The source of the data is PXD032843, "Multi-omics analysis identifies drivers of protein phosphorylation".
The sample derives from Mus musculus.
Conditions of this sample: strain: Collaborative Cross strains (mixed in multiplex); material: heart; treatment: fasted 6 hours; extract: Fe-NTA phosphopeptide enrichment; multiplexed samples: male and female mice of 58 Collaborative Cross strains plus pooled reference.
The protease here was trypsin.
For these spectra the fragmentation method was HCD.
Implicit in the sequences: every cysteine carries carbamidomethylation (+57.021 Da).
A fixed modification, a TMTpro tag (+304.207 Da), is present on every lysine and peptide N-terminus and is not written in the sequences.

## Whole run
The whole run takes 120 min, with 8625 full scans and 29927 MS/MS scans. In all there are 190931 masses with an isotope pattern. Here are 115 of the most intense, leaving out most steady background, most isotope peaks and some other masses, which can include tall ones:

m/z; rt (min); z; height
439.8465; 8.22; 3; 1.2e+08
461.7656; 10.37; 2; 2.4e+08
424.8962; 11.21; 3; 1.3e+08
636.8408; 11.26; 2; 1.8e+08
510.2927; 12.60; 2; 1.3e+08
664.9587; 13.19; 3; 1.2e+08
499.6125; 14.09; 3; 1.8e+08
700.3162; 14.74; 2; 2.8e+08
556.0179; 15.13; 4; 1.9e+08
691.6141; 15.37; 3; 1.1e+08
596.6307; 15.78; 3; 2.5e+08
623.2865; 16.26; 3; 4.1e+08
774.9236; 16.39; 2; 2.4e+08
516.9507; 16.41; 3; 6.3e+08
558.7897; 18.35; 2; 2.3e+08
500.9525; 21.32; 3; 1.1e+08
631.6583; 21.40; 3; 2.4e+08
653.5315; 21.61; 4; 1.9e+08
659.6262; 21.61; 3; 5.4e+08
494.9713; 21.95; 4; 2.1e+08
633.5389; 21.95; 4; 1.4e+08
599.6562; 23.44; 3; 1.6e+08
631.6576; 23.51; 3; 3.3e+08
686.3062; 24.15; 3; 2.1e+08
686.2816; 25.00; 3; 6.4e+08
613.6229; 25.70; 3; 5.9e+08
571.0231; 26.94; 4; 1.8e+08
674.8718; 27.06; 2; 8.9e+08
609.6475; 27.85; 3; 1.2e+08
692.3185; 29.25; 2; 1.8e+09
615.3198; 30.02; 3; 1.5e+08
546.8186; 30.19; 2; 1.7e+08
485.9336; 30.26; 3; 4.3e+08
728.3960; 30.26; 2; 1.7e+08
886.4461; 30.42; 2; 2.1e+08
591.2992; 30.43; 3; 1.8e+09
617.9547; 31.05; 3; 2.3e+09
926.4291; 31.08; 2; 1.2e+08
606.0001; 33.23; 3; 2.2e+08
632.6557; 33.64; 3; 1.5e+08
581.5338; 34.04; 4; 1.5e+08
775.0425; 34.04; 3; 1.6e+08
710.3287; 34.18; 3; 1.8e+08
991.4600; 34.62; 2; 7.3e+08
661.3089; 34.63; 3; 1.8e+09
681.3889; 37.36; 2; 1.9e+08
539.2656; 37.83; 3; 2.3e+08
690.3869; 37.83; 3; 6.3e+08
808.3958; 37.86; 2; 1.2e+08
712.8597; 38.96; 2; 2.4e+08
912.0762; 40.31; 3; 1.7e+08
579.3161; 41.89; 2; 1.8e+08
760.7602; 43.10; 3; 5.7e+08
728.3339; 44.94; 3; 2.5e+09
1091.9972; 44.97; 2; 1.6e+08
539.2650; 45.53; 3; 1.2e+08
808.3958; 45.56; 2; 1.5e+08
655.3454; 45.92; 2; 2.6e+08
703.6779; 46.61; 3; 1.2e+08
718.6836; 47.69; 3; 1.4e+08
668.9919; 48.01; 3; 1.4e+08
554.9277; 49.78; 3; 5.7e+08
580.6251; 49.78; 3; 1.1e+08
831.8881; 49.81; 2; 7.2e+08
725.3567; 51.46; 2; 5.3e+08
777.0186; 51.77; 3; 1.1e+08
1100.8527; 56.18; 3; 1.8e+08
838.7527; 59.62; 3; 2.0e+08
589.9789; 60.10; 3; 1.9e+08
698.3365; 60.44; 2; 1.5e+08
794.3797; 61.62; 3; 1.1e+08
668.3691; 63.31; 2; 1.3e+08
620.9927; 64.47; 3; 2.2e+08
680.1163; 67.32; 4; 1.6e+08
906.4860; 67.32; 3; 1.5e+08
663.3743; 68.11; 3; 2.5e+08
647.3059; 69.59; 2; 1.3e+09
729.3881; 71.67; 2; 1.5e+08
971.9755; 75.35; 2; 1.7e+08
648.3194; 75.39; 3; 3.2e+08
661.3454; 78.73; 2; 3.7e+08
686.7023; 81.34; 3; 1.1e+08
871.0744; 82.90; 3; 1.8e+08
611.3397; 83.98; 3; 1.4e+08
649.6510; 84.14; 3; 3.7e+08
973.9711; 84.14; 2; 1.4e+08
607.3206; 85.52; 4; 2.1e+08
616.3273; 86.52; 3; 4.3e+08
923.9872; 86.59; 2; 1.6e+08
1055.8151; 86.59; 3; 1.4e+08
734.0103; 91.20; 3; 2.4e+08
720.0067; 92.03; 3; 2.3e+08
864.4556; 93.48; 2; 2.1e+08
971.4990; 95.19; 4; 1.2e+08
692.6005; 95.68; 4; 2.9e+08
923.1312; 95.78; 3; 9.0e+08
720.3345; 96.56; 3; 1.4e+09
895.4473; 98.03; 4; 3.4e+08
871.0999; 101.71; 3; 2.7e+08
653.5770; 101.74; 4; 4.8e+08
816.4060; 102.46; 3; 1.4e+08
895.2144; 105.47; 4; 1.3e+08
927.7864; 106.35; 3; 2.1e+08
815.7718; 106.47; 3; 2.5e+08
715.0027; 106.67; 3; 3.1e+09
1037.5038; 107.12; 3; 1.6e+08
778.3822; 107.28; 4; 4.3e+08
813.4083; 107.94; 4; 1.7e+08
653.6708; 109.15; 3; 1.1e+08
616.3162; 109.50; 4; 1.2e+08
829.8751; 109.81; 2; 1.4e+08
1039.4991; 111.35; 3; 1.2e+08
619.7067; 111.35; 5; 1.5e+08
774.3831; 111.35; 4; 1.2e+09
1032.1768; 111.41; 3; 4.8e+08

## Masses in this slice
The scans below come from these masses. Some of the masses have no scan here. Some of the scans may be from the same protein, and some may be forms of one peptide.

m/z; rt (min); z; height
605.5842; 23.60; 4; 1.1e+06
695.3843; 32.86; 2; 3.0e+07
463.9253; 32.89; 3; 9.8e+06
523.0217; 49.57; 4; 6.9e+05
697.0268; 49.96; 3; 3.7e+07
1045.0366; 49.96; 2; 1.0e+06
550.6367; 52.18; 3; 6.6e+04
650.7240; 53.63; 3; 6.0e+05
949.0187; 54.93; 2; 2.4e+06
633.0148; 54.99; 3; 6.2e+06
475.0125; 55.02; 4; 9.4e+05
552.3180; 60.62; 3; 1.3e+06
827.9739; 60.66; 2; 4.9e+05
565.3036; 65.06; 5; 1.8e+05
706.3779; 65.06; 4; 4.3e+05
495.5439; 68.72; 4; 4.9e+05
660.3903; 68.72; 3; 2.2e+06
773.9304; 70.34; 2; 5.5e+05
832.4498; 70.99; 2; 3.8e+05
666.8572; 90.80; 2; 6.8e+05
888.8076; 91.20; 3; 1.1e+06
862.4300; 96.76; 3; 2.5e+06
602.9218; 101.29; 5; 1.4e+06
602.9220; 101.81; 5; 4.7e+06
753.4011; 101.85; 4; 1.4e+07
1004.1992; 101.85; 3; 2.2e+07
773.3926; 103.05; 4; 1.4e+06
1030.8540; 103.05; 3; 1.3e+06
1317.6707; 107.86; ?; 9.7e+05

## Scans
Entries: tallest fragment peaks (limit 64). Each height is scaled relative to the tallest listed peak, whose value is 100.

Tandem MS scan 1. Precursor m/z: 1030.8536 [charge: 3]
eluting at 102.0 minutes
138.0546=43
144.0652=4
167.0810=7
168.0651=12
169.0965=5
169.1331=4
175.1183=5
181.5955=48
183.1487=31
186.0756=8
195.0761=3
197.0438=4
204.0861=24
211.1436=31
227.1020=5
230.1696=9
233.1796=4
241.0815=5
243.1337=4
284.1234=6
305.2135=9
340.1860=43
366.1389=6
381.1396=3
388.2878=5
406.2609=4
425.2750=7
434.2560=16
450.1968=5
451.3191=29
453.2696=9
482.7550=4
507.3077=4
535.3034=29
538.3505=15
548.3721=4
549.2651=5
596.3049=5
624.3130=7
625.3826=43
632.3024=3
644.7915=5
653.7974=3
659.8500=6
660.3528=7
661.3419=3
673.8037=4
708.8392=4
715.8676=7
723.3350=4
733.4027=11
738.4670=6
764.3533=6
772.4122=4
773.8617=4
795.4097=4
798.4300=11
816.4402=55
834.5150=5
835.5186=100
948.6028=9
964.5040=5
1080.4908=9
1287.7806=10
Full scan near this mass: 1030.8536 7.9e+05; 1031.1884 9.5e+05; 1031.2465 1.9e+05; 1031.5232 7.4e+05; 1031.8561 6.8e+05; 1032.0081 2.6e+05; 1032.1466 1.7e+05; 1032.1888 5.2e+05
Peptide call: ETPTT(ph)PS(ph)PEGVTAAPLEIPISSK (prob. 0.95)
From: Nascent polypeptide-associated complex subunit alpha, muscle-specific form (Naca, P70670)
Peak identities:
* 169.10 = internal-AP
* 183.15 = internal-PL-CO
* 211.14 = internal-PL
* 227.10 = internal-PE
* 243.13 = internal-LE
* 284.12 = internal-PEG
* 305.21 = tag ion
* 340.19 = internal-PLE
* 406.26 = a1
* 434.26 = b1
* 451.32 = y1
* 453.27 = internal-PLEI
* 507.31 = a2
* 535.30 = b2
* 538.35 = y2
* 625.38 = y3
* 733.40 = b4
* 738.47 = y4
* 816.44 = b5-H3PO4
* 835.52 = y5
* 948.60 = y6
* 1080.49 = b7-H3PO4
* 1287.78 = y9

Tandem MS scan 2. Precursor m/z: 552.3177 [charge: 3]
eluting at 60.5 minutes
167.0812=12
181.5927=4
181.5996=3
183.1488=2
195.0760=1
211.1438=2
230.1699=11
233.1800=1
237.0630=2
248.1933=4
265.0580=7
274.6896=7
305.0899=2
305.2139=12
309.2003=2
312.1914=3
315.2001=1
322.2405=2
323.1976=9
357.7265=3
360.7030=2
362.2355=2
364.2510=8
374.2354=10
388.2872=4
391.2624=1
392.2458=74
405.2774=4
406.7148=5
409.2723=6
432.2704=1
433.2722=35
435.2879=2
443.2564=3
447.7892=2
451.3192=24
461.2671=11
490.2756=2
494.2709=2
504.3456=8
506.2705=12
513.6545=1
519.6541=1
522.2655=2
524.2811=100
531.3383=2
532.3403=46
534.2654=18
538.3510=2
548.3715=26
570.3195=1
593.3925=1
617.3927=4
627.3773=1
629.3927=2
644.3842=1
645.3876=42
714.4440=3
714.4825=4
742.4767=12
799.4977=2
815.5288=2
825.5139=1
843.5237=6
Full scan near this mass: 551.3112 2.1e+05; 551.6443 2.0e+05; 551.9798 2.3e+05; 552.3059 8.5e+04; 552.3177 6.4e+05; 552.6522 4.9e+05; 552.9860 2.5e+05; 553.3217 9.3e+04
Peptide call: QVPLTPS(ph)PK (prob. 0.99)
From: Nascent polypeptide-associated complex subunit alpha, muscle-specific form (Naca, P70670)
Peak identities:
* 274.69 = y2++
* 305.21 = tag ion
* 309.20 = y3-H3PO4++
* 312.19 = internal-PLT
* 357.73 = y4-H3PO4++
* 405.28 = a1
* 406.71 = y4++
* 433.27 = b1
* 451.32 = y1
* 504.35 = a2
* 519.65 = precursor-H3PO4+++
* 532.34 = b2
* 548.37 = y2
* 617.39 = y3-H3PO4
* 629.39 = b3
* 714.44 = y4-H3PO4
* 714.48 = a4
* 742.48 = b4
* 815.53 = a5
* 825.51 = b5-H2O
* 843.52 = b5

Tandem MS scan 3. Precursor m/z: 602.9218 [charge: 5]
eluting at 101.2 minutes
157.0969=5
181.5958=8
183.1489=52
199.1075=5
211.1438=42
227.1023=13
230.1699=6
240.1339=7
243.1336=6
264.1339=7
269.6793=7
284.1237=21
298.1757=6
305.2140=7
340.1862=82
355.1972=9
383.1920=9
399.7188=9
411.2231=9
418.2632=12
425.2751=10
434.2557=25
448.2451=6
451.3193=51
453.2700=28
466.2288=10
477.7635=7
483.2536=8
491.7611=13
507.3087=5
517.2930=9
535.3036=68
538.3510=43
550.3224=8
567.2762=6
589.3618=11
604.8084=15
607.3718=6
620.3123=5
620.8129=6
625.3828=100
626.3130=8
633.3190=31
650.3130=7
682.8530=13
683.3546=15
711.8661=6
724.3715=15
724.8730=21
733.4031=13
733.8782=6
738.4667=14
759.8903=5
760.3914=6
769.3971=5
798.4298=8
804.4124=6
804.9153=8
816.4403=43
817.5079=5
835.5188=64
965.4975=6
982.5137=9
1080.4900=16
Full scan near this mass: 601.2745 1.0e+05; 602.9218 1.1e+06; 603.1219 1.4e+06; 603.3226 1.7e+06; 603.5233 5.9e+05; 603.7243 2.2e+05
Compared with scan 1, this peptide measures about 79.97 Da lighter. Recurring here: scan 1's b1, b2, b4, y1, y2, y3, y4 and y5.
Peptide call: ETPTT(ph)PSPEGVTAAPLEIPISSK (prob. 0.75); ETPTTPS(ph)PEGVTAAPLEIPISSK (prob. 0.10)
Too few site-determining ions to place the modification firmly.
From: Nascent polypeptide-associated complex subunit alpha, muscle-specific form (Naca, P70670)
Peak identities (best match):
* 157.10 = internal-GV
* 183.15 = internal-PL-CO
* 199.11 = internal-TP
* 211.14 = internal-PL
* 227.10 = internal-PE
* 240.13 = internal-AAP
* 243.13 = internal-LE
* 269.68 = y2++
* 284.12 = internal-PEG
* 298.18 = internal-PIS
* 305.21 = tag ion
* 340.19 = internal-PLE
* 383.19 = internal-PEGV
* 411.22 = internal-APLE
* 418.26 = y5++
* 434.26 = b1
* 451.32 = y1
* 453.27 = internal-PLEI
* 507.31 = a2
* 517.29 = b2-H2O
* 535.30 = b2
* 538.35 = y2
* 550.32 = internal-PLEIP
* 567.28 = internal-PSPEGV
* 607.37 = y3-H2O
* 625.38 = y3
* 733.40 = b4
* 738.47 = y4
* 816.44 = b5-H3PO4
* 817.51 = y5-H2O
* 835.52 = y5
* 1080.49 = b7-H2O

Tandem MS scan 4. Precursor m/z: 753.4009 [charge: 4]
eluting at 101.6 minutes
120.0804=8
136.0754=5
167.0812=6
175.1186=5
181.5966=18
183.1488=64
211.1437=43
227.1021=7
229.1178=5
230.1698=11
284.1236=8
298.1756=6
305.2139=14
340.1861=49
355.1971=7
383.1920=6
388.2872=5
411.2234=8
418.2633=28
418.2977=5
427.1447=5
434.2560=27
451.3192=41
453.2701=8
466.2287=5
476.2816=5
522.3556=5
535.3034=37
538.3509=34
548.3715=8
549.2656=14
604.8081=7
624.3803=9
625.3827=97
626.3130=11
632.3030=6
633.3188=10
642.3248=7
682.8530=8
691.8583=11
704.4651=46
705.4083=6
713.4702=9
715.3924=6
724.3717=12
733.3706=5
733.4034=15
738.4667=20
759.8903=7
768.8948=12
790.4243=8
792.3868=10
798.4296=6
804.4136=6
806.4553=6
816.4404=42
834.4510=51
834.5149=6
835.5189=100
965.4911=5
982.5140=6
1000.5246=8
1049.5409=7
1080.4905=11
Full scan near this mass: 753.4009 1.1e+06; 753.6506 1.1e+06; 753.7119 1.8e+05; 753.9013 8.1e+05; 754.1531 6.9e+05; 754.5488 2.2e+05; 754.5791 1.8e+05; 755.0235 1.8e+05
Against scan 1, this peptide measures about 79.96 Da lighter. Shared peaks include scan 1's b1, b2, b4, y1, y2, y3, y4 and y5.
Peptide call: ETPTTPS(ph)PEGVTAAPLEIPISSK (prob. 0.85)
From: Nascent polypeptide-associated complex subunit alpha, muscle-specific form (Naca, P70670)
Peak identities:
* 183.15 = internal-PL-CO
* 211.14 = internal-PL
* 227.10 = internal-PE
* 284.12 = internal-PEG
* 298.18 = internal-PIS
* 305.21 = tag ion
* 340.19 = internal-PLE
* 383.19 = internal-PEGV
* 411.22 = internal-APLE
* 418.26 = y5++
* 434.26 = b1
* 451.32 = y1
* 453.27 = internal-PLEI
* 535.30 = b2
* 538.35 = y2
* 625.38 = y3
* 705.41 = a4
* 715.39 = b4-H2O
* 733.40 = b4
* 738.47 = y4
* 806.46 = a5
* 816.44 = b5-H2O
* 834.45 = b5
* 835.52 = y5
* 1000.52 = b7-H3PO4
* 1080.49 = b7-H2O

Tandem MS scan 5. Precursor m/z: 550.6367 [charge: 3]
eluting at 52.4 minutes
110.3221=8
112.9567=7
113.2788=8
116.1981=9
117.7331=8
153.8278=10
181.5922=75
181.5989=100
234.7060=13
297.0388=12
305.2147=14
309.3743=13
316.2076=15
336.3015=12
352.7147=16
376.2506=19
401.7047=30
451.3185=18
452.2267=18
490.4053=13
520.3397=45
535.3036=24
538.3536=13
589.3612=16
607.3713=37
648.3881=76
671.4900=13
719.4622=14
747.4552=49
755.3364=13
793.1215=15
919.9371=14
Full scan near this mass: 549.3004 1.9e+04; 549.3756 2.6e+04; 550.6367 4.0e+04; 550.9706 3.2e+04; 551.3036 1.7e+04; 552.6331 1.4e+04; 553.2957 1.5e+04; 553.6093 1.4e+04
Peptide call: ETLVTPSS(ph)K (prob. 0.50); ETLVTPS(ph)SK (prob. 0.50)
Too few site-determining ions to place the modification firmly.
From: Nascent polypeptide-associated complex subunit alpha, muscle-specific form (Naca, P70670)
Peak identities (best match):
* 305.21 = tag ion
* 352.71 = y4-H3PO4++
* 401.70 = y4++
* 451.32 = y1
* 452.23 = y5++
* 520.34 = y2-H3PO4
* 535.30 = b2
* 607.37 = y3-H3PO4
* 648.39 = b3
* 719.46 = a4
* 747.46 = b4

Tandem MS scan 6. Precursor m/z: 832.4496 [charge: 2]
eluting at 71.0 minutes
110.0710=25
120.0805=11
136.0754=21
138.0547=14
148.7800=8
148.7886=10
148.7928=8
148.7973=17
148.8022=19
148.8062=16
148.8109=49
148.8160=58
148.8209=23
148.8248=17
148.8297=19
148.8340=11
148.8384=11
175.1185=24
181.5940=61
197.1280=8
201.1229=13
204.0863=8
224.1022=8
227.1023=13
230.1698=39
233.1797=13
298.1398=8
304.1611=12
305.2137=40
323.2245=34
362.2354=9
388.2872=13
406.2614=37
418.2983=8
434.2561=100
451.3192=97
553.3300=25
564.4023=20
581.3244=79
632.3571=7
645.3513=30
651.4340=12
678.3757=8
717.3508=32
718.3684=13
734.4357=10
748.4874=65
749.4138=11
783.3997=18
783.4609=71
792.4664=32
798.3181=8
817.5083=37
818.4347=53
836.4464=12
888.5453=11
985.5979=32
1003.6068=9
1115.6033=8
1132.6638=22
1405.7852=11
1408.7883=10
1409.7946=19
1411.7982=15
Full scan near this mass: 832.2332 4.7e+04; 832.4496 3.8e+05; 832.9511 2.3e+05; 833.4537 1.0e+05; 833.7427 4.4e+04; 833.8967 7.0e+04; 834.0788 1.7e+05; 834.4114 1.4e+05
Peptide call: EFPAS(ph)PSIK (prob. 0.99)
From: Nascent polypeptide-associated complex subunit alpha, muscle-specific form (Naca, P70670)
Peak identities:
* 120.08 = imm(F)
* 201.12 = internal-SI
* 305.21 = tag ion
* 406.26 = a1
* 434.26 = b1
* 451.32 = y1
* 553.33 = a2
* 564.40 = y2
* 581.32 = b2
* 651.43 = y3
* 678.38 = b3
* 748.49 = y4
* 749.41 = b4
* 783.46 = precursor-H3PO4++
* 817.51 = y5-H3PO4
* 818.43 = b5-H3PO4
* 888.55 = y6-H3PO4
* 985.60 = y7-H3PO4
* 1115.60 = b8-H3PO4
* 1132.66 = y8-H3PO4

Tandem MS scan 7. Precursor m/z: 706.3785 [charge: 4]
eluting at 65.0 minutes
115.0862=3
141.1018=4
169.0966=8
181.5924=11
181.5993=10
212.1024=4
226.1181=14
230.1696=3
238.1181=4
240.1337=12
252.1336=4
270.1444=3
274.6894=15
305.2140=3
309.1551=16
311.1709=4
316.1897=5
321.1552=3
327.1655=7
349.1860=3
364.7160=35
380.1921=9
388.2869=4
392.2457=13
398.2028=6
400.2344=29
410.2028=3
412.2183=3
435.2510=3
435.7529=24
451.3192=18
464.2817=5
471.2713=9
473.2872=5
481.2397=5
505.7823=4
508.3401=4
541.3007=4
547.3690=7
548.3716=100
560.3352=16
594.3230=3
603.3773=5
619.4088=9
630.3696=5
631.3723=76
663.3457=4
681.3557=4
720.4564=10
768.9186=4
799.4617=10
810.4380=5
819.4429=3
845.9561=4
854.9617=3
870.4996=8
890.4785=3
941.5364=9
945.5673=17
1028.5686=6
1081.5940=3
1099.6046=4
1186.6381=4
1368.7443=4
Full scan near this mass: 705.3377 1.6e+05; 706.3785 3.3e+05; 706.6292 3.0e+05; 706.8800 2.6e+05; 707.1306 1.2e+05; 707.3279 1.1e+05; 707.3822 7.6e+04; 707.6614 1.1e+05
Peptide call: SPAAPAAASASLS(ph)PATAAPQTAPK (prob. 0.95)
From: Nascent polypeptide-associated complex subunit alpha, muscle-specific form (Naca, P70670)
Peak identities:
* 141.10 = internal-PA-CO
* 169.10 = internal-PA
* 226.12 = internal-PQ
* 240.13 = internal-PAA
* 252.13 = internal-PAT-H2O
* 270.14 = internal-PAT
* 274.69 = y2++
* 305.21 = tag ion
* 309.16 = internal-PQT-H2O
* 311.17 = internal-AAPA
* 327.17 = internal-PQT
* 392.25 = b1
* 398.20 = internal-APQT
* 412.22 = internal-PATAA
* 451.32 = y1
* 464.28 = y6-H2O++
* 473.29 = y6++
* 548.37 = y2
* 560.34 = b3
* 603.38 = a4
* 619.41 = y3
* 630.37 = y10++
* 631.37 = b4
* 720.46 = y4
* 799.46 = b6
* 870.50 = b7
* 941.54 = b8
* 945.57 = y6
* 1028.57 = b9
* 1081.59 = b10-H2O
* 1099.60 = b10
* 1186.64 = b11
* 1368.74 = b13-H3PO4

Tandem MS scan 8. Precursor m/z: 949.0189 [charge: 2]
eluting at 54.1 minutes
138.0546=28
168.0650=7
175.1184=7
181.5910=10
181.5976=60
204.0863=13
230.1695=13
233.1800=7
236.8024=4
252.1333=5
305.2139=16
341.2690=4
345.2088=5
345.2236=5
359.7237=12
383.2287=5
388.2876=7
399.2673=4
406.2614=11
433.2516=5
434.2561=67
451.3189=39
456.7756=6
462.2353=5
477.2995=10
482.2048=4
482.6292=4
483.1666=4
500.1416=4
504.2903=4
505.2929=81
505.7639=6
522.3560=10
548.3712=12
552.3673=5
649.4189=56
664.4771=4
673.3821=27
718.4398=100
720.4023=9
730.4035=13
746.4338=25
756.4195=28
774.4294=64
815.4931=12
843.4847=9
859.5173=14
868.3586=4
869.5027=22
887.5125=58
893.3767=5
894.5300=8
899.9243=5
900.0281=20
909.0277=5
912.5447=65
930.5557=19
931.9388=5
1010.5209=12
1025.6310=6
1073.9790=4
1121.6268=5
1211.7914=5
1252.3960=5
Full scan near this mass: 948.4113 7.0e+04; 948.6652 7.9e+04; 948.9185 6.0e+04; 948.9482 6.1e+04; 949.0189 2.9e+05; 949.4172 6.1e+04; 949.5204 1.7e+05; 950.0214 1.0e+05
Peptide call: EAPATLPPS(ph)PTK (prob. 0.99)
From: Nascent polypeptide-associated complex subunit alpha, muscle-specific form (Naca, P70670)
Peak identities:
* 305.21 = tag ion
* 383.23 = internal-PATL
* 406.26 = a1
* 434.26 = b1
* 451.32 = y1
* 456.78 = y6-H3PO4++
* 477.30 = a2
* 505.29 = b2
* 505.76 = y6++
* 552.37 = y2
* 649.42 = y3
* 673.38 = b4
* 718.44 = y4-H3PO4
* 746.43 = a5
* 756.42 = b5-H2O
* 774.43 = b5
* 815.49 = y5-H3PO4
* 859.52 = a6
* 869.50 = b6-H2O
* 887.51 = b6
* 900.03 = precursor-H3PO4++
* 912.54 = y6-H3PO4
* 1010.52 = y6
* 1025.63 = y7-H3PO4

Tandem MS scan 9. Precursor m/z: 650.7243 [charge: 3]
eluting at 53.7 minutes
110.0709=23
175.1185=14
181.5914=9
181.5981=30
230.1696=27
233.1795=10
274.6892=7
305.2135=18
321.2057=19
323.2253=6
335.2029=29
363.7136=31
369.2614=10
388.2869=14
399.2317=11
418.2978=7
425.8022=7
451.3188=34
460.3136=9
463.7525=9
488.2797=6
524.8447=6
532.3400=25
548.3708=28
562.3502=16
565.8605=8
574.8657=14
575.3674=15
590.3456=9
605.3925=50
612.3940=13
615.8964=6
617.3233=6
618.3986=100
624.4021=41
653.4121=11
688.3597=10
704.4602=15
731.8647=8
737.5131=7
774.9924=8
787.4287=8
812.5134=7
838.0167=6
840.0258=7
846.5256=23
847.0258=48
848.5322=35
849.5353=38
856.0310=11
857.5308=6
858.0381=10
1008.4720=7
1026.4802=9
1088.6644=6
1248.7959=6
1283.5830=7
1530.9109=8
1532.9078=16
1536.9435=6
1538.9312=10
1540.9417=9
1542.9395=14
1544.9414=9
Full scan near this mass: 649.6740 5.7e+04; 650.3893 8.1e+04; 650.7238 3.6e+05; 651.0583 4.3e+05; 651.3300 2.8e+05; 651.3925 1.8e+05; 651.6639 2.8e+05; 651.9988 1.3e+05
Peptide call: KLS(ph)QTVGPK (prob. 0.95)
From: Nascent polypeptide-associated complex subunit alpha, muscle-specific form (Naca, P70670)
Peak identities:
* 274.69 = y2++
* 305.21 = tag ion
* 369.26 = b1++
* 425.80 = b2++
* 451.32 = y1
* 460.31 = b3-H3PO4++
* 548.37 = y2
* 574.87 = b5-H3PO4++
* 575.37 = b5-H3PO4++ isotope
* 605.39 = y3
* 624.40 = b6-H3PO4++
* 704.46 = y4
* 737.51 = b1

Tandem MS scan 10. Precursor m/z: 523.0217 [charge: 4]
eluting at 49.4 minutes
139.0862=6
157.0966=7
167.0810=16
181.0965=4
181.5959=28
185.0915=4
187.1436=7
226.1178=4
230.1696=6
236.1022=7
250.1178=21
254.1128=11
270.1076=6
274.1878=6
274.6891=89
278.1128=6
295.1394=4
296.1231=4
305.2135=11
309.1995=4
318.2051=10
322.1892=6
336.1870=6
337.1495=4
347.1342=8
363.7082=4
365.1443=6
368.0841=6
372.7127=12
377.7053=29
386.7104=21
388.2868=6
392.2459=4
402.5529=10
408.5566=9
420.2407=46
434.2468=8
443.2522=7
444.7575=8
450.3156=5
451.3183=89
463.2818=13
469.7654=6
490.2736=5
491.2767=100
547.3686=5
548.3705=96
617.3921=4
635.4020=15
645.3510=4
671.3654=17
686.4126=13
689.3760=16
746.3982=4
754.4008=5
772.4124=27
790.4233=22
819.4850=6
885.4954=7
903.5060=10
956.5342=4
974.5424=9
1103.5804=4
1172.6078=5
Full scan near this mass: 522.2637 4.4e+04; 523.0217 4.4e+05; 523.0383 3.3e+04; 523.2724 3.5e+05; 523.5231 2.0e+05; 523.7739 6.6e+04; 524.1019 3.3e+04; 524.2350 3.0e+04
Peptide call: DAPTTLAES(ph)PSSPK (prob. 0.98)
From: Nascent polypeptide-associated complex subunit alpha, muscle-specific form (Naca, P70670)
Peak identities:
* 157.10 = internal-PS-CO
* 167.08 = internal-PS-H2O
* 185.09 = internal-PS
* 274.69 = y2++
* 305.21 = tag ion
* 309.20 = y3-H2O++
* 318.21 = y3++
* 368.08 = internal-AES(ph)
* 392.25 = a1
* 420.24 = b1
* 444.76 = y6-H3PO4++
* 451.32 = y1
* 463.28 = a2
* 491.28 = b2
* 548.37 = y2
* 617.39 = y3-H2O
* 635.40 = y3
* 671.37 = b4-H2O
* 689.38 = b4
* 772.41 = b5-H2O
* 790.42 = b5
* 819.49 = y5
* 885.50 = b6-H2O
* 903.51 = b6
* 956.53 = b7-H2O
* 974.54 = b7
* 1103.58 = b8
* 1172.61 = b9-H3PO4

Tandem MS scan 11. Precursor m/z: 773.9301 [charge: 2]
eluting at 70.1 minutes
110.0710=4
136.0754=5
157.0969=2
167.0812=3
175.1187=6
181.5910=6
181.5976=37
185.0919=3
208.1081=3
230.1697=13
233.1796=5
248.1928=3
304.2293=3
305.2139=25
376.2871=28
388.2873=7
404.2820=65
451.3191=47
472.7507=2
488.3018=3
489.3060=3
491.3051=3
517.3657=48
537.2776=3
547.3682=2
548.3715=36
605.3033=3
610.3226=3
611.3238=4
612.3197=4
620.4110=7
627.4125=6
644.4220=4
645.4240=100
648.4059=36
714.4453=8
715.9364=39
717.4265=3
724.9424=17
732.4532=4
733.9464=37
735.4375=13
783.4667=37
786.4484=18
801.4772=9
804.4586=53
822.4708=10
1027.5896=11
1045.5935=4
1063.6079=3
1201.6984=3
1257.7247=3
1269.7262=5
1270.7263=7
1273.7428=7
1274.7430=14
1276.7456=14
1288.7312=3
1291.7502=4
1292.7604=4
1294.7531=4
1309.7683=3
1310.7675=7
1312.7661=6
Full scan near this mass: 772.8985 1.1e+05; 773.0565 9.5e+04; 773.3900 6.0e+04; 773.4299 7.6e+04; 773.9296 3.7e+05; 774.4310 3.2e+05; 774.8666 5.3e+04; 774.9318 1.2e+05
Peptide call: VLMSS(ph)PPK (prob. 0.95)
From: Nascent polypeptide-associated complex subunit alpha, muscle-specific form (Naca, P70670)
Peak identities:
* 305.21 = tag ion
* 376.29 = a1
* 404.28 = b1
* 451.32 = y1
* 517.37 = b2
* 548.37 = y2
* 620.41 = a3
* 627.41 = y3-H2O
* 645.42 = y3
* 648.41 = b3
* 714.45 = y4-H3PO4
* 717.43 = b4-H2O
* 724.94 = precursor-H3PO4++
* 735.44 = b4
* 801.48 = y5-H3PO4
* 804.46 = b5-H3PO4
* 1045.59 = y7-H3PO4

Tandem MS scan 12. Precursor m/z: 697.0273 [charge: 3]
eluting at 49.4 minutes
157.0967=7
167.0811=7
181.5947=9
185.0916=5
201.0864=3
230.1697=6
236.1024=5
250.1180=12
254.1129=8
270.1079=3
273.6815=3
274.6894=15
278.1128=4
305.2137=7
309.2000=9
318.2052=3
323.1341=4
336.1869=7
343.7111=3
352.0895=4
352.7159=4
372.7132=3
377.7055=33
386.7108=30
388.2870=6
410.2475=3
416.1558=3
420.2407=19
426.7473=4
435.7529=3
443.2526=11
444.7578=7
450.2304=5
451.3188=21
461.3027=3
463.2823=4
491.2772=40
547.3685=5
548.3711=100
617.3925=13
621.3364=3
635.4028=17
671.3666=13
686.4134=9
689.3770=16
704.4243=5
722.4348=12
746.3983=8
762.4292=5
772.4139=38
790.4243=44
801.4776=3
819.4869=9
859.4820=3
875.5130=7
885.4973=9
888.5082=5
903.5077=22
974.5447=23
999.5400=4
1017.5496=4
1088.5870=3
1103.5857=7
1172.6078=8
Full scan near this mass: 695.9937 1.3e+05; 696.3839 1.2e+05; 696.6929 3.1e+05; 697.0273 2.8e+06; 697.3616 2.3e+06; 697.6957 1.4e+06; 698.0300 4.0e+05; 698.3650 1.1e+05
The same neutral mass as scan 10, at another charge and at about the same time. The peaks in common include that scan's b7, b8, y1, y2, y2++, y3, y3++ and y5.
Peptide call: DAPTTLAES(ph)PSSPK (prob. 0.99)
From: Nascent polypeptide-associated complex subunit alpha, muscle-specific form (Naca, P70670)
Peak identities:
* 157.10 = internal-PS-CO
* 167.08 = internal-PS-H2O
* 185.09 = internal-PS
* 201.09 = internal-AE
* 274.69 = y2++
* 305.21 = tag ion
* 309.20 = y3-H2O++
* 318.21 = y3++
* 352.09 = internal-S(ph)PS
* 352.72 = y4-H2O++
* 410.25 = y5++
* 420.24 = b1
* 444.76 = y6-H3PO4++
* 451.32 = y1
* 463.28 = a2
* 491.28 = b2
* 548.37 = y2
* 617.39 = y3-H2O
* 635.40 = y3
* 671.37 = b4-H2O
* 689.38 = b4
* 704.42 = y4-H2O
* 722.43 = y4
* 762.43 = a5
* 772.41 = b5-H2O
* 790.42 = b5
* 801.48 = y5-H2O
* 819.49 = y5
* 875.51 = a6
* 885.50 = b6-H2O
* 888.51 = y6-H3PO4
* 903.51 = b6
* 974.54 = b7
* 1017.55 = y7-H3PO4
* 1088.59 = y8-H3PO4
* 1103.59 = b8
* 1172.61 = b9-H3PO4

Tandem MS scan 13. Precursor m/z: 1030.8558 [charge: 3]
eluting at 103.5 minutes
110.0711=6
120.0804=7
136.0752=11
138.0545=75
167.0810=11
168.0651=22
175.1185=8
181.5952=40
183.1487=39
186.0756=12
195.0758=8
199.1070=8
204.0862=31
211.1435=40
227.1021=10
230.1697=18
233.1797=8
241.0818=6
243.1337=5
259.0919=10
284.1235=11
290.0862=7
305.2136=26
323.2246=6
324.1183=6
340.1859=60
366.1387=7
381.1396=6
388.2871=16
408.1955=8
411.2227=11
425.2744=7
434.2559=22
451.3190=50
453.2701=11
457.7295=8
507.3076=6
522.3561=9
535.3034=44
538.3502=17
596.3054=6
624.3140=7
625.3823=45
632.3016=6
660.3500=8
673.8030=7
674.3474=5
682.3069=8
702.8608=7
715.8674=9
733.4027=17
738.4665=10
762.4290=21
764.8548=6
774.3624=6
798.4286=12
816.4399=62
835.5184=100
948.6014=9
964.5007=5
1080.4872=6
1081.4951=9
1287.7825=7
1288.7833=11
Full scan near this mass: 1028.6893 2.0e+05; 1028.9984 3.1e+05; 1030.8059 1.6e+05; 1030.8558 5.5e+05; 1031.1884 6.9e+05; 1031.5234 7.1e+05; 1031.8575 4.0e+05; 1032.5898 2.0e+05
The same precursor as scan 1, but 2 min later. The peaks in common include scan 1's b4, y1, y2, y3, y4, y5, y6 and y9.
Peptide call: ETPTT(ph)PS(ph)PEGVTAAPLEIPISSK (prob. 0.98)
From: Nascent polypeptide-associated complex subunit alpha, muscle-specific form (Naca, P70670)
Peak identities:
* 284.12 = internal-PEG
* 305.21 = tag ion
* 340.19 = internal-PLE
* 411.22 = internal-APLE
* 434.26 = b1
* 451.32 = y1
* 453.27 = internal-PLEI
* 507.31 = a2
* 535.30 = b2
* 538.35 = y2
* 625.38 = y3
* 733.40 = b4
* 738.47 = y4
* 816.44 = b5-H3PO4
* 835.52 = y5
* 948.60 = y6
* 1080.49 = b7-H3PO4
* 1287.78 = y9

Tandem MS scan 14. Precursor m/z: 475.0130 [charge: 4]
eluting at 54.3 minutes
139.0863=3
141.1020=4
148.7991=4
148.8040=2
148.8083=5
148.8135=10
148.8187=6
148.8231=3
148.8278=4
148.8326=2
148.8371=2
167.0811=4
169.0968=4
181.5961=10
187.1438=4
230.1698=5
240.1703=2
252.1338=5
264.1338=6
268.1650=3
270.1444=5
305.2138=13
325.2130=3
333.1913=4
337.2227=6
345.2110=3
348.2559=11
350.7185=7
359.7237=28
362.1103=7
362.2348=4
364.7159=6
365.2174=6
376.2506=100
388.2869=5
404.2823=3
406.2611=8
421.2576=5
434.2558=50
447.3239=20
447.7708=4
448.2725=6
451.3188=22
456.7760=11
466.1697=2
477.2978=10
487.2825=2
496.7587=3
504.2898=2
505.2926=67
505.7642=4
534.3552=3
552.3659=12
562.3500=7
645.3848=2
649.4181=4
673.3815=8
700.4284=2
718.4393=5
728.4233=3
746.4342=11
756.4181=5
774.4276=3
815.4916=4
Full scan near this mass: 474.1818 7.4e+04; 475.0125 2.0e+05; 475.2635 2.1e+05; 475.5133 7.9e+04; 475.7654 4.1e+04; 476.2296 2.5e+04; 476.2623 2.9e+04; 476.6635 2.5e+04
Same neutral mass as scan 8, at another charge and at about the same time. Shared peaks include scan 8's b1, b2, b4, b5, y1, y2, y3 and y6++.
Peptide call: EAPATLPPS(ph)PTK (prob. 0.99)
From: Nascent polypeptide-associated complex subunit alpha, muscle-specific form (Naca, P70670)
Peak identities:
* 141.10 = internal-AP-CO
* 169.10 = internal-AP
* 252.13 = internal-PAT-H2O
* 270.14 = internal-PAT
* 305.21 = tag ion
* 325.21 = y3++
* 359.72 = y4-H3PO4++
* 362.11 = internal-PPS(ph)
* 406.26 = a1
* 434.26 = b1
* 451.32 = y1
* 456.78 = y6-H3PO4++
* 477.30 = a2
* 487.28 = b2-H2O
* 496.76 = y6-H2O++
* 505.29 = b2
* 505.76 = y6++
* 534.36 = y2-H2O
* 552.37 = y2
* 645.38 = a4
* 649.42 = y3
* 673.38 = b4
* 718.44 = y4-H3PO4
* 746.43 = a5
* 756.42 = b5-H2O
* 774.43 = b5
* 815.49 = y5-H3PO4

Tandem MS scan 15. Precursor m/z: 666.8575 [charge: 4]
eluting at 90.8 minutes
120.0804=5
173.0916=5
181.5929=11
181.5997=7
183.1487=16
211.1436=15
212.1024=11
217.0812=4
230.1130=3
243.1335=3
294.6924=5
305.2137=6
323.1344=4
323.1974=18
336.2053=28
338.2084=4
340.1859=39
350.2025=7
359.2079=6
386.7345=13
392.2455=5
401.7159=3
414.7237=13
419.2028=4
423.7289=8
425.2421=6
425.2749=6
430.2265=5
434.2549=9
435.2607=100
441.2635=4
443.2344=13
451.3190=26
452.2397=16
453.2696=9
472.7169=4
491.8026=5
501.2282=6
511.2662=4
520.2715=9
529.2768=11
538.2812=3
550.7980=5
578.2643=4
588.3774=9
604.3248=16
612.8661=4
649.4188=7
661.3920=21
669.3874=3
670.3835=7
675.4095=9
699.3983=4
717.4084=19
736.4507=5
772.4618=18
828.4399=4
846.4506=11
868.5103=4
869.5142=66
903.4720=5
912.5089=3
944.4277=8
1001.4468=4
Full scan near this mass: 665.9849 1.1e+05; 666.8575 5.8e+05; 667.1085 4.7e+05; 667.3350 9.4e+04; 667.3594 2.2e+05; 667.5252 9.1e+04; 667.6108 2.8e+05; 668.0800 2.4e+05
Peptide call: ETS(ph)LEGATAVPLEIPPSHK (prob. 0.65); ET(ph)SLEGATAVPLEIPPSHK (prob. 0.35)
Too few site-determining ions to place the modification firmly.
From: Nascent polypeptide-associated complex subunit alpha, muscle-specific form (Naca, P70670)
Peak identities (best match):
* 173.09 = internal-AT
* 183.15 = internal-PL-CO
* 211.14 = internal-PL
* 212.10 = internal-GAT-H2O
* 230.11 = internal-GAT
* 243.13 = internal-LE
* 294.69 = y2++
* 305.21 = tag ion
* 338.21 = y3++
* 340.19 = internal-PLE
* 386.73 = y4++
* 419.20 = internal-PPSH
* 434.25 = b1
* 435.26 = y5++
* 441.26 = y9+++
* 451.32 = y1
* 453.27 = internal-PLEI
* 491.80 = y6++
* 588.38 = y2
* 604.32 = b3-H3PO4
* 612.87 = y8++
* 661.39 = y9++
* 675.41 = y3
* 717.41 = b4-H3PO4
* 772.46 = y4
* 846.45 = b5-H3PO4
* 869.51 = y5
* 903.47 = b6-H3PO4
* 944.43 = b5
* 1001.45 = b6

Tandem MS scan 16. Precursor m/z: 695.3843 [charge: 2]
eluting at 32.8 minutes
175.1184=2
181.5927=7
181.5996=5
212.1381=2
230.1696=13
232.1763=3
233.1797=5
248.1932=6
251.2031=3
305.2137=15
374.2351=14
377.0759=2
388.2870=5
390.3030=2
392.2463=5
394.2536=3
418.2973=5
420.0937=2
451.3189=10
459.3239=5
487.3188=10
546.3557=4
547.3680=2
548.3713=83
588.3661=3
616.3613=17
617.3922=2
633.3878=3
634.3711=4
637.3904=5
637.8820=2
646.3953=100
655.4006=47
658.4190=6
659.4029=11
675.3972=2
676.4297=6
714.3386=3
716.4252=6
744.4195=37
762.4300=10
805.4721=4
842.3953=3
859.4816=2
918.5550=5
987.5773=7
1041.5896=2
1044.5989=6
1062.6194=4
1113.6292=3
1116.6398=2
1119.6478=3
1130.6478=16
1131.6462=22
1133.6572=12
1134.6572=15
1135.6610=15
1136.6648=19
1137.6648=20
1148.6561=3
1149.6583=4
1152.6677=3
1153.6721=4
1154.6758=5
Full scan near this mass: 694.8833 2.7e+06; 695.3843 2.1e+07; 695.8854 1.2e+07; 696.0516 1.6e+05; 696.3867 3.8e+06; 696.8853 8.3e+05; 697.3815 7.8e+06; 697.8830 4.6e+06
Peptide call: S(ph)LEGAPK (prob. 0.99)
From: Nascent polypeptide-associated complex subunit alpha, muscle-specific form (Naca, P70670)
Peak identities:
* 305.21 = tag ion
* 451.32 = y1
* 487.32 = b2-H3PO4
* 548.37 = y2
* 616.36 = b3-H3PO4
* 646.40 = precursor-H3PO4++
* 658.42 = y4-H2O
* 659.40 = y4-NH3
* 676.43 = y4
* 714.34 = b3
* 744.42 = b5-H3PO4
* 805.47 = y5
* 842.40 = b5
* 918.56 = y6

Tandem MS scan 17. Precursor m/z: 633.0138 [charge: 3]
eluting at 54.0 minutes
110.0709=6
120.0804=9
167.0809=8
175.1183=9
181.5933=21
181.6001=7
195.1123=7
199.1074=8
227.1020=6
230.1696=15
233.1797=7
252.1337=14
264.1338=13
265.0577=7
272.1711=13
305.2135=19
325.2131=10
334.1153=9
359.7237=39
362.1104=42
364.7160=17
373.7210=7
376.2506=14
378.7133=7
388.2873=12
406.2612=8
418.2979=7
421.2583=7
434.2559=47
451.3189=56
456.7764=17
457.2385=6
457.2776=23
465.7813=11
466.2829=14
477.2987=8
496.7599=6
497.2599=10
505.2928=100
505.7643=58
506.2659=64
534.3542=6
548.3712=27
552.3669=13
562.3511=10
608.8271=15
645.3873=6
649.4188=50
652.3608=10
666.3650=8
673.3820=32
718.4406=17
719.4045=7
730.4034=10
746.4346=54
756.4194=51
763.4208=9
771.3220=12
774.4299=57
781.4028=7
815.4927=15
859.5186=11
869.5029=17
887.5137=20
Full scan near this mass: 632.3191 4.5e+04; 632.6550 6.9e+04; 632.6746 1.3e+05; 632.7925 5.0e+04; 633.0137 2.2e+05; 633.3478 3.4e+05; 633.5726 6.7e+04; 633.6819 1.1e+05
Same neutral mass as scan 14, at another charge and at about the same time. Shared peaks include scan 14's b2, b4, b5, y1, y2, y3, y3++ and y6++.
Peptide call: EAPATLPPS(ph)PTK (prob. 0.99)
From: Nascent polypeptide-associated complex subunit alpha, muscle-specific form (Naca, P70670)
Peak identities:
* 195.11 = internal-PP
* 199.11 = internal-PT
* 265.06 = internal-PS(ph)
* 305.21 = tag ion
* 325.21 = y3++
* 359.72 = y4-H3PO4++
* 362.11 = internal-PPS(ph)
* 406.26 = a1
* 434.26 = b1
* 451.32 = y1
* 456.78 = y6-H3PO4++
* 457.24 = y5++
* 477.30 = a2
* 496.76 = y6-H2O++
* 505.29 = b2
* 505.76 = y6++
* 506.27 = y6++ isotope
* 534.35 = y2-H2O
* 552.37 = y2
* 645.39 = a4
* 649.42 = y3
* 673.38 = b4
* 718.44 = y4-H3PO4
* 746.43 = a5
* 756.42 = b5-H2O
* 774.43 = b5
* 815.49 = y5-H3PO4
* 859.52 = a6
* 869.50 = b6-H2O
* 887.51 = b6

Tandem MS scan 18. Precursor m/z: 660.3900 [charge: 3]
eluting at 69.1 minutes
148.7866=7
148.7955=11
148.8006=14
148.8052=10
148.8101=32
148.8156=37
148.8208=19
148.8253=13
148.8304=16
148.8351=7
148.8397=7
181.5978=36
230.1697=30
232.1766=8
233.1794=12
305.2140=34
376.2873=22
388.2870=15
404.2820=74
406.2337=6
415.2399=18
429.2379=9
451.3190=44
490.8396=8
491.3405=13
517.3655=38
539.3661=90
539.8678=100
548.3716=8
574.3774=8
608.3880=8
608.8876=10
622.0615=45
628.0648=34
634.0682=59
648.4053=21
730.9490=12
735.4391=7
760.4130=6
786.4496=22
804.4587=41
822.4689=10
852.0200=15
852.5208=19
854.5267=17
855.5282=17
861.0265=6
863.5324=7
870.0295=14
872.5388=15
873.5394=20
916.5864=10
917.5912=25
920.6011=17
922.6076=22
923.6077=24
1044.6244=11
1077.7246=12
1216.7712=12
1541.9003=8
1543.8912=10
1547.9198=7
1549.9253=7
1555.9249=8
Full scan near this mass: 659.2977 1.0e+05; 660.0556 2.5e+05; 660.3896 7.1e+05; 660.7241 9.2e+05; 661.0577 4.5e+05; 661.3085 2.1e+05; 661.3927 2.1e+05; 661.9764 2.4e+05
Relative to scan 11, this peptide measures about 432.30 Da heavier. Shared peaks include scan 11's b1, b2, b3, b4 and y1. Moved by the same mass: scan 11's y3 to 1077.72 (y4 here).
Peptide call: VLMSS(ph)PPKK (prob. 0.98)
From: Nascent polypeptide-associated complex subunit alpha, muscle-specific form (Naca, P70670)
Peak identities:
* 305.21 = tag ion
* 376.29 = a1
* 404.28 = b1
* 451.32 = y1
* 490.84 = y3++
* 517.37 = b2
* 539.37 = y4++
* 539.87 = y4++ isotope
* 648.41 = b3
* 735.44 = b4
* 804.46 = b5-H3PO4
* 1077.72 = y4

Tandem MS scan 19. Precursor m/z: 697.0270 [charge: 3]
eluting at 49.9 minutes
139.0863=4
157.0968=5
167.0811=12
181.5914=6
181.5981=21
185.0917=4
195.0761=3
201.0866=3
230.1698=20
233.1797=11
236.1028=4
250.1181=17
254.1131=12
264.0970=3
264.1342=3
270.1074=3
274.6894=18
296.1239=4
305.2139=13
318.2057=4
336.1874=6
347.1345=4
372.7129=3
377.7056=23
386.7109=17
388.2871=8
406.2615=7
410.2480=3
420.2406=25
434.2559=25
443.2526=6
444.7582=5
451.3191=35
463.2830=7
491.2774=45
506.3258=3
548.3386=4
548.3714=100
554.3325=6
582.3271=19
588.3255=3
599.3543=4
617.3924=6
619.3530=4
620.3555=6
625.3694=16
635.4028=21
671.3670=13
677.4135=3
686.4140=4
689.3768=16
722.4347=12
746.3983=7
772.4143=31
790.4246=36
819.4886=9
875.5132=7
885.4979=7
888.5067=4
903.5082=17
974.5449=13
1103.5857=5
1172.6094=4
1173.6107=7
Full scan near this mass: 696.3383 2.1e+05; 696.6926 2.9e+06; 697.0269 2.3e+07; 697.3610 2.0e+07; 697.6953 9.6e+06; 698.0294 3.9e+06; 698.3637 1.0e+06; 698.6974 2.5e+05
The same precursor as scan 12 and at about the same time. The peaks in common include scan 12's y1, y2, y2++, y3, y3++, y4, y5 and y5++.
Peptide call: DAPTTLAES(ph)PSSPK (prob. 0.99)
From: Nascent polypeptide-associated complex subunit alpha, muscle-specific form (Naca, P70670)
Peak identities:
* 157.10 = internal-PS-CO
* 167.08 = internal-PS-H2O
* 185.09 = internal-PS
* 201.09 = internal-AE
* 274.69 = y2++
* 305.21 = tag ion
* 318.21 = y3++
* 410.25 = y5++
* 420.24 = b1
* 444.76 = y6-H3PO4++
* 451.32 = y1
* 463.28 = a2
* 491.28 = b2
* 548.37 = y2
* 588.33 = b3
* 617.39 = y3-H2O
* 635.40 = y3
* 671.37 = b4-H2O
* 689.38 = b4
* 722.43 = y4
* 772.41 = b5-H2O
* 790.42 = b5
* 819.49 = y5
* 875.51 = a6
* 885.50 = b6-H2O
* 888.51 = y6-H3PO4
* 903.51 = b6
* 974.54 = b7
* 1103.59 = b8
* 1172.61 = b9-H3PO4

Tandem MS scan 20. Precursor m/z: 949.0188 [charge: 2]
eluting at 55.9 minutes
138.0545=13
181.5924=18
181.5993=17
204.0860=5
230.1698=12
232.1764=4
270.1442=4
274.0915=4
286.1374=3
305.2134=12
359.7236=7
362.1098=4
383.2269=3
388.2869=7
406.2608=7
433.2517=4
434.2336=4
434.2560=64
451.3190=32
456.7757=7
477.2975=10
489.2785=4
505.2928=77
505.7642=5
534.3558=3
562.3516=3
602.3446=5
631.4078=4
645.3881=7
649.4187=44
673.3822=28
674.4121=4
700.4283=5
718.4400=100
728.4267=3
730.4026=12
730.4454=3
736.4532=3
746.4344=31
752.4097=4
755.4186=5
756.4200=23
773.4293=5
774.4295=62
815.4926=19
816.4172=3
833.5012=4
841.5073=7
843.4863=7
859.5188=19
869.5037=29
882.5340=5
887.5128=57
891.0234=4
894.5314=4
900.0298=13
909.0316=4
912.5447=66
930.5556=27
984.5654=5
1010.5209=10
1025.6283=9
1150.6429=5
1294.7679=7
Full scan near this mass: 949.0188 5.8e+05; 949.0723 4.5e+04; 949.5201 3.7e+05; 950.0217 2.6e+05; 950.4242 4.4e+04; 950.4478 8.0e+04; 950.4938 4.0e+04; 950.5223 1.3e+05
The same neutral mass as scan 14, in a different charge state, but 2 min later. Shared peaks include scan 14's b1, b2, b4, b5, y1, y3 and y6++.
Peptide call: EAPATLPPS(ph)PTK (prob. 0.99)
From: Nascent polypeptide-associated complex subunit alpha, muscle-specific form (Naca, P70670)
Peak identities:
* 270.14 = internal-PAT
* 305.21 = tag ion
* 362.11 = internal-PPS(ph)
* 383.23 = internal-PATL
* 406.26 = a1
* 434.26 = b1
* 451.32 = y1
* 456.78 = y6-H3PO4++
* 477.30 = a2
* 505.29 = b2
* 505.76 = y6++
* 534.36 = y2-H2O
* 602.34 = b3
* 631.41 = y3-H2O
* 645.39 = a4
* 649.42 = y3
* 673.38 = b4
* 718.44 = y4-H3PO4
* 746.43 = a5
* 756.42 = b5-H2O
* 774.43 = b5
* 815.49 = y5-H3PO4
* 816.42 = y4
* 859.52 = a6
* 869.50 = b6-H2O
* 887.51 = b6
* 900.03 = precursor-H3PO4++
* 912.54 = y6-H3PO4
* 984.57 = b7
* 1010.52 = y6
* 1025.63 = y7-H3PO4
* 1150.64 = b9-H3PO4
* 1294.77 = y10-H3PO4

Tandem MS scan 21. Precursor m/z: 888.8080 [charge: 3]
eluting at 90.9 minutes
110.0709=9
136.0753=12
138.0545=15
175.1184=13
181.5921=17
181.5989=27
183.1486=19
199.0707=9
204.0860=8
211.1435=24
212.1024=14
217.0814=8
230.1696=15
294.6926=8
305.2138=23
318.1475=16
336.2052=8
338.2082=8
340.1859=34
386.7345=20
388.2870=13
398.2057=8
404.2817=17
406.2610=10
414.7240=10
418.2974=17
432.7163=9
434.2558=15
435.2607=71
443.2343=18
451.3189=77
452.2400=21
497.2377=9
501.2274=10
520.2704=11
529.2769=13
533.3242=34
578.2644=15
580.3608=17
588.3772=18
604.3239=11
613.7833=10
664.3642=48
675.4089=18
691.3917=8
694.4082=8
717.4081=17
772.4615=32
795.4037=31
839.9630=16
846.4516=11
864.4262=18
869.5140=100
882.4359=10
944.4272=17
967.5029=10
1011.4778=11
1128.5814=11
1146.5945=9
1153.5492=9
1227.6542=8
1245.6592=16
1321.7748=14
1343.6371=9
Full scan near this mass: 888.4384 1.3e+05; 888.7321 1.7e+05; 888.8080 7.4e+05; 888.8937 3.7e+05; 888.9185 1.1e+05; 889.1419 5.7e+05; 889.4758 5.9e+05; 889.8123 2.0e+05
Peptide call: ETS(ph)LEGATAVPLEIPPSHK (prob. 0.70); ET(ph)SLEGATAVPLEIPPSHK (prob. 0.25)
Too few site-determining ions to place the modification firmly.
From: Nascent polypeptide-associated complex subunit alpha, muscle-specific form (Naca, P70670)
Peak identities (best match):
* 110.07 = imm(H)
* 183.15 = internal-PL-CO
* 211.14 = internal-PL
* 294.69 = y2++
* 305.21 = tag ion
* 338.21 = y3++
* 340.19 = internal-PLE
* 386.73 = y4++
* 406.26 = a1
* 434.26 = b1
* 435.26 = y5++
* 451.32 = y1
* 588.38 = y2
* 604.32 = b3-H3PO4
* 675.41 = y3
* 717.41 = b4-H3PO4
* 772.46 = y4
* 846.45 = b5-H3PO4
* 869.51 = y5
* 944.43 = b5
* 1146.59 = b9-H3PO4
* 1245.66 = b10-H3PO4
* 1321.77 = y9
* 1343.64 = b10

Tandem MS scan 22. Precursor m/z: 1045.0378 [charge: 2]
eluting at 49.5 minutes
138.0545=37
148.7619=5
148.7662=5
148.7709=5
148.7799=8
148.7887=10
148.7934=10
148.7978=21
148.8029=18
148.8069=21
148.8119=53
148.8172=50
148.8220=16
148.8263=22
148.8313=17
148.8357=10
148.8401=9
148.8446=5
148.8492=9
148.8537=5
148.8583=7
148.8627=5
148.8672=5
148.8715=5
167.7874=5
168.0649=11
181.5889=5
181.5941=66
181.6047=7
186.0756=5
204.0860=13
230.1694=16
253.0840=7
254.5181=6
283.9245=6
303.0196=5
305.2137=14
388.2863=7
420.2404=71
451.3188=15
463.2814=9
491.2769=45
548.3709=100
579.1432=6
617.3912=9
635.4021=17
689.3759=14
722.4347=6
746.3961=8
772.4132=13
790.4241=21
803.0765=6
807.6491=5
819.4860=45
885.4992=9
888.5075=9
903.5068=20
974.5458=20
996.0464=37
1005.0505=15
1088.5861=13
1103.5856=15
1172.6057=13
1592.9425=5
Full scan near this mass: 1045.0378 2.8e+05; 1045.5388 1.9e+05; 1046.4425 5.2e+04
The same neutral mass as scan 12, in a different charge state and at about the same time. The peaks in common include scan 12's b6, b7, b8, y1, y2, y3, y4 and y5.
Peptide call: DAPTTLAES(ph)PSSPK (prob. 0.99)
From: Nascent polypeptide-associated complex subunit alpha, muscle-specific form (Naca, P70670)
Peak identities:
* 305.21 = tag ion
* 420.24 = b1
* 451.32 = y1
* 463.28 = a2
* 491.28 = b2
* 548.37 = y2
* 617.39 = y3-H2O
* 635.40 = y3
* 689.38 = b4
* 722.43 = y4
* 772.41 = b5-H2O
* 790.42 = b5
* 819.49 = y5
* 885.50 = b6-H2O
* 888.51 = y6-H3PO4
* 903.51 = b6
* 974.55 = b7
* 996.05 = precursor-H3PO4++
* 1088.59 = y8-H3PO4
* 1103.59 = b8
* 1172.61 = b9-H3PO4

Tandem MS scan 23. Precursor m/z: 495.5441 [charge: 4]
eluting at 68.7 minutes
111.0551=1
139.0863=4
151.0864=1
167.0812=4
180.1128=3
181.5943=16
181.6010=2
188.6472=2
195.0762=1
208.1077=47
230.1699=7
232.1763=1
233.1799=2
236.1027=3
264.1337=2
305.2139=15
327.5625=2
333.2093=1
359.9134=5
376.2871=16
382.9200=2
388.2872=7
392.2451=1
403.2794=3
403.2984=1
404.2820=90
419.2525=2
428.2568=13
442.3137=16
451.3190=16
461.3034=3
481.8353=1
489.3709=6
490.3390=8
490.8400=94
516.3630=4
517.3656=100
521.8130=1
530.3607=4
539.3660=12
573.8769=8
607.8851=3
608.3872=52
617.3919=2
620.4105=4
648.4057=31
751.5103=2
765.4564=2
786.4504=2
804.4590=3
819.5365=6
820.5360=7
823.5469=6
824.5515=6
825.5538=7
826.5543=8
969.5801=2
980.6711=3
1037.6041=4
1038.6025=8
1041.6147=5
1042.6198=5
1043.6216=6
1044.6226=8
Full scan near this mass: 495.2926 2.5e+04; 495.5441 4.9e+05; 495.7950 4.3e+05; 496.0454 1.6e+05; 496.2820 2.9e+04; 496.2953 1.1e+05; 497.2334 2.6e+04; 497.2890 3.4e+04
The same neutral mass as scan 18, in a different charge state and at about the same time. The peaks in common include that scan's b1, b2, b3, y1, y3++ and y4++.
Peptide call: VLMSS(ph)PPKK (prob. 0.98)
From: Nascent polypeptide-associated complex subunit alpha, muscle-specific form (Naca, P70670)
Peak identities:
* 305.21 = tag ion
* 327.56 = y3+++
* 359.91 = y4+++
* 376.29 = a1
* 404.28 = b1
* 442.31 = y2++
* 451.32 = y1
* 489.37 = a2
* 490.84 = y3++
* 517.37 = b2
* 530.36 = internal-PK
* 539.37 = y4++
* 573.88 = y5-H3PO4++
* 617.39 = y6-H3PO4++
* 620.41 = a3
* 648.41 = b3
* 804.46 = b5-H3PO4
* 980.67 = y3

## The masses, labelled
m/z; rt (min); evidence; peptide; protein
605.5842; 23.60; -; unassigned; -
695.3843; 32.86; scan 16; S(ph)LEGAPK; Naca
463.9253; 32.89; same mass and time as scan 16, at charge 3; S(ph)LEGAPK; Naca
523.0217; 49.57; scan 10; DAPTTLAES(ph)PSSPK; Naca
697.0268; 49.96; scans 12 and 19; DAPTTLAES(ph)PSSPK; Naca
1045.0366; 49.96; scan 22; DAPTTLAES(ph)PSSPK; Naca
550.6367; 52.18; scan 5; ETLVTPSS(ph)K (site uncertain); Naca
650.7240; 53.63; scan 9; KLS(ph)QTVGPK; Naca
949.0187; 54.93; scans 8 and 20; EAPATLPPS(ph)PTK; Naca
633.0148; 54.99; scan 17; EAPATLPPS(ph)PTK; Naca
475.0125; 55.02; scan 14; EAPATLPPS(ph)PTK; Naca
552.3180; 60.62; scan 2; QVPLTPS(ph)PK; Naca
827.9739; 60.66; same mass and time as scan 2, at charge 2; QVPLTPS(ph)PK; Naca
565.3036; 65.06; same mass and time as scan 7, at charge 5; SPAAPAAASASLS(ph)PATAAPQTAPK; Naca
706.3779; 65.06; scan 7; SPAAPAAASASLS(ph)PATAAPQTAPK; Naca
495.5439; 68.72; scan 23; VLMSS(ph)PPKK; Naca
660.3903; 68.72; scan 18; VLMSS(ph)PPKK; Naca
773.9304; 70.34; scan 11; VLMSS(ph)PPK; Naca
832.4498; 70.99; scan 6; EFPAS(ph)PSIK; Naca
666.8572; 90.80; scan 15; ETS(ph)LEGATAVPLEIPPSHK (site uncertain); Naca
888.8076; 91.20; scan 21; ETS(ph)LEGATAVPLEIPPSHK (site uncertain); Naca
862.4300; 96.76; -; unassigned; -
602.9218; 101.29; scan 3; ETPTT(ph)PSPEGVTAAPLEIPISSK (site uncertain); Naca
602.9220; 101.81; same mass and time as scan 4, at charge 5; ETPTTPS(ph)PEGVTAAPLEIPISSK; Naca
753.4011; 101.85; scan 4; ETPTTPS(ph)PEGVTAAPLEIPISSK; Naca
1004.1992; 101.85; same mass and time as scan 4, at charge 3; ETPTTPS(ph)PEGVTAAPLEIPISSK; Naca
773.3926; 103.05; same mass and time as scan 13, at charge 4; ETPTT(ph)PS(ph)PEGVTAAPLEIPISSK; Naca
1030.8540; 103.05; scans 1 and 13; ETPTT(ph)PS(ph)PEGVTAAPLEIPISSK; Naca
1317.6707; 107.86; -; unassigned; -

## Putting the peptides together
- Scans 1, 2, 3, 4, 5, 6, 7, 8, 9, 10, 11, 12, 13, 14, 15, 16, 17, 18, 19, 20, 21, 22 and 23: 12 peptides of Nascent polypeptide-associated complex subunit alpha, muscle-specific form (Naca, P70670). These scans cover residues 1394-1416, 1426-1462, 1472-1494, 1571-1582, 1600-1608, 1647-1670, 1695-1701 and 1711-1719 of its 2187 residues.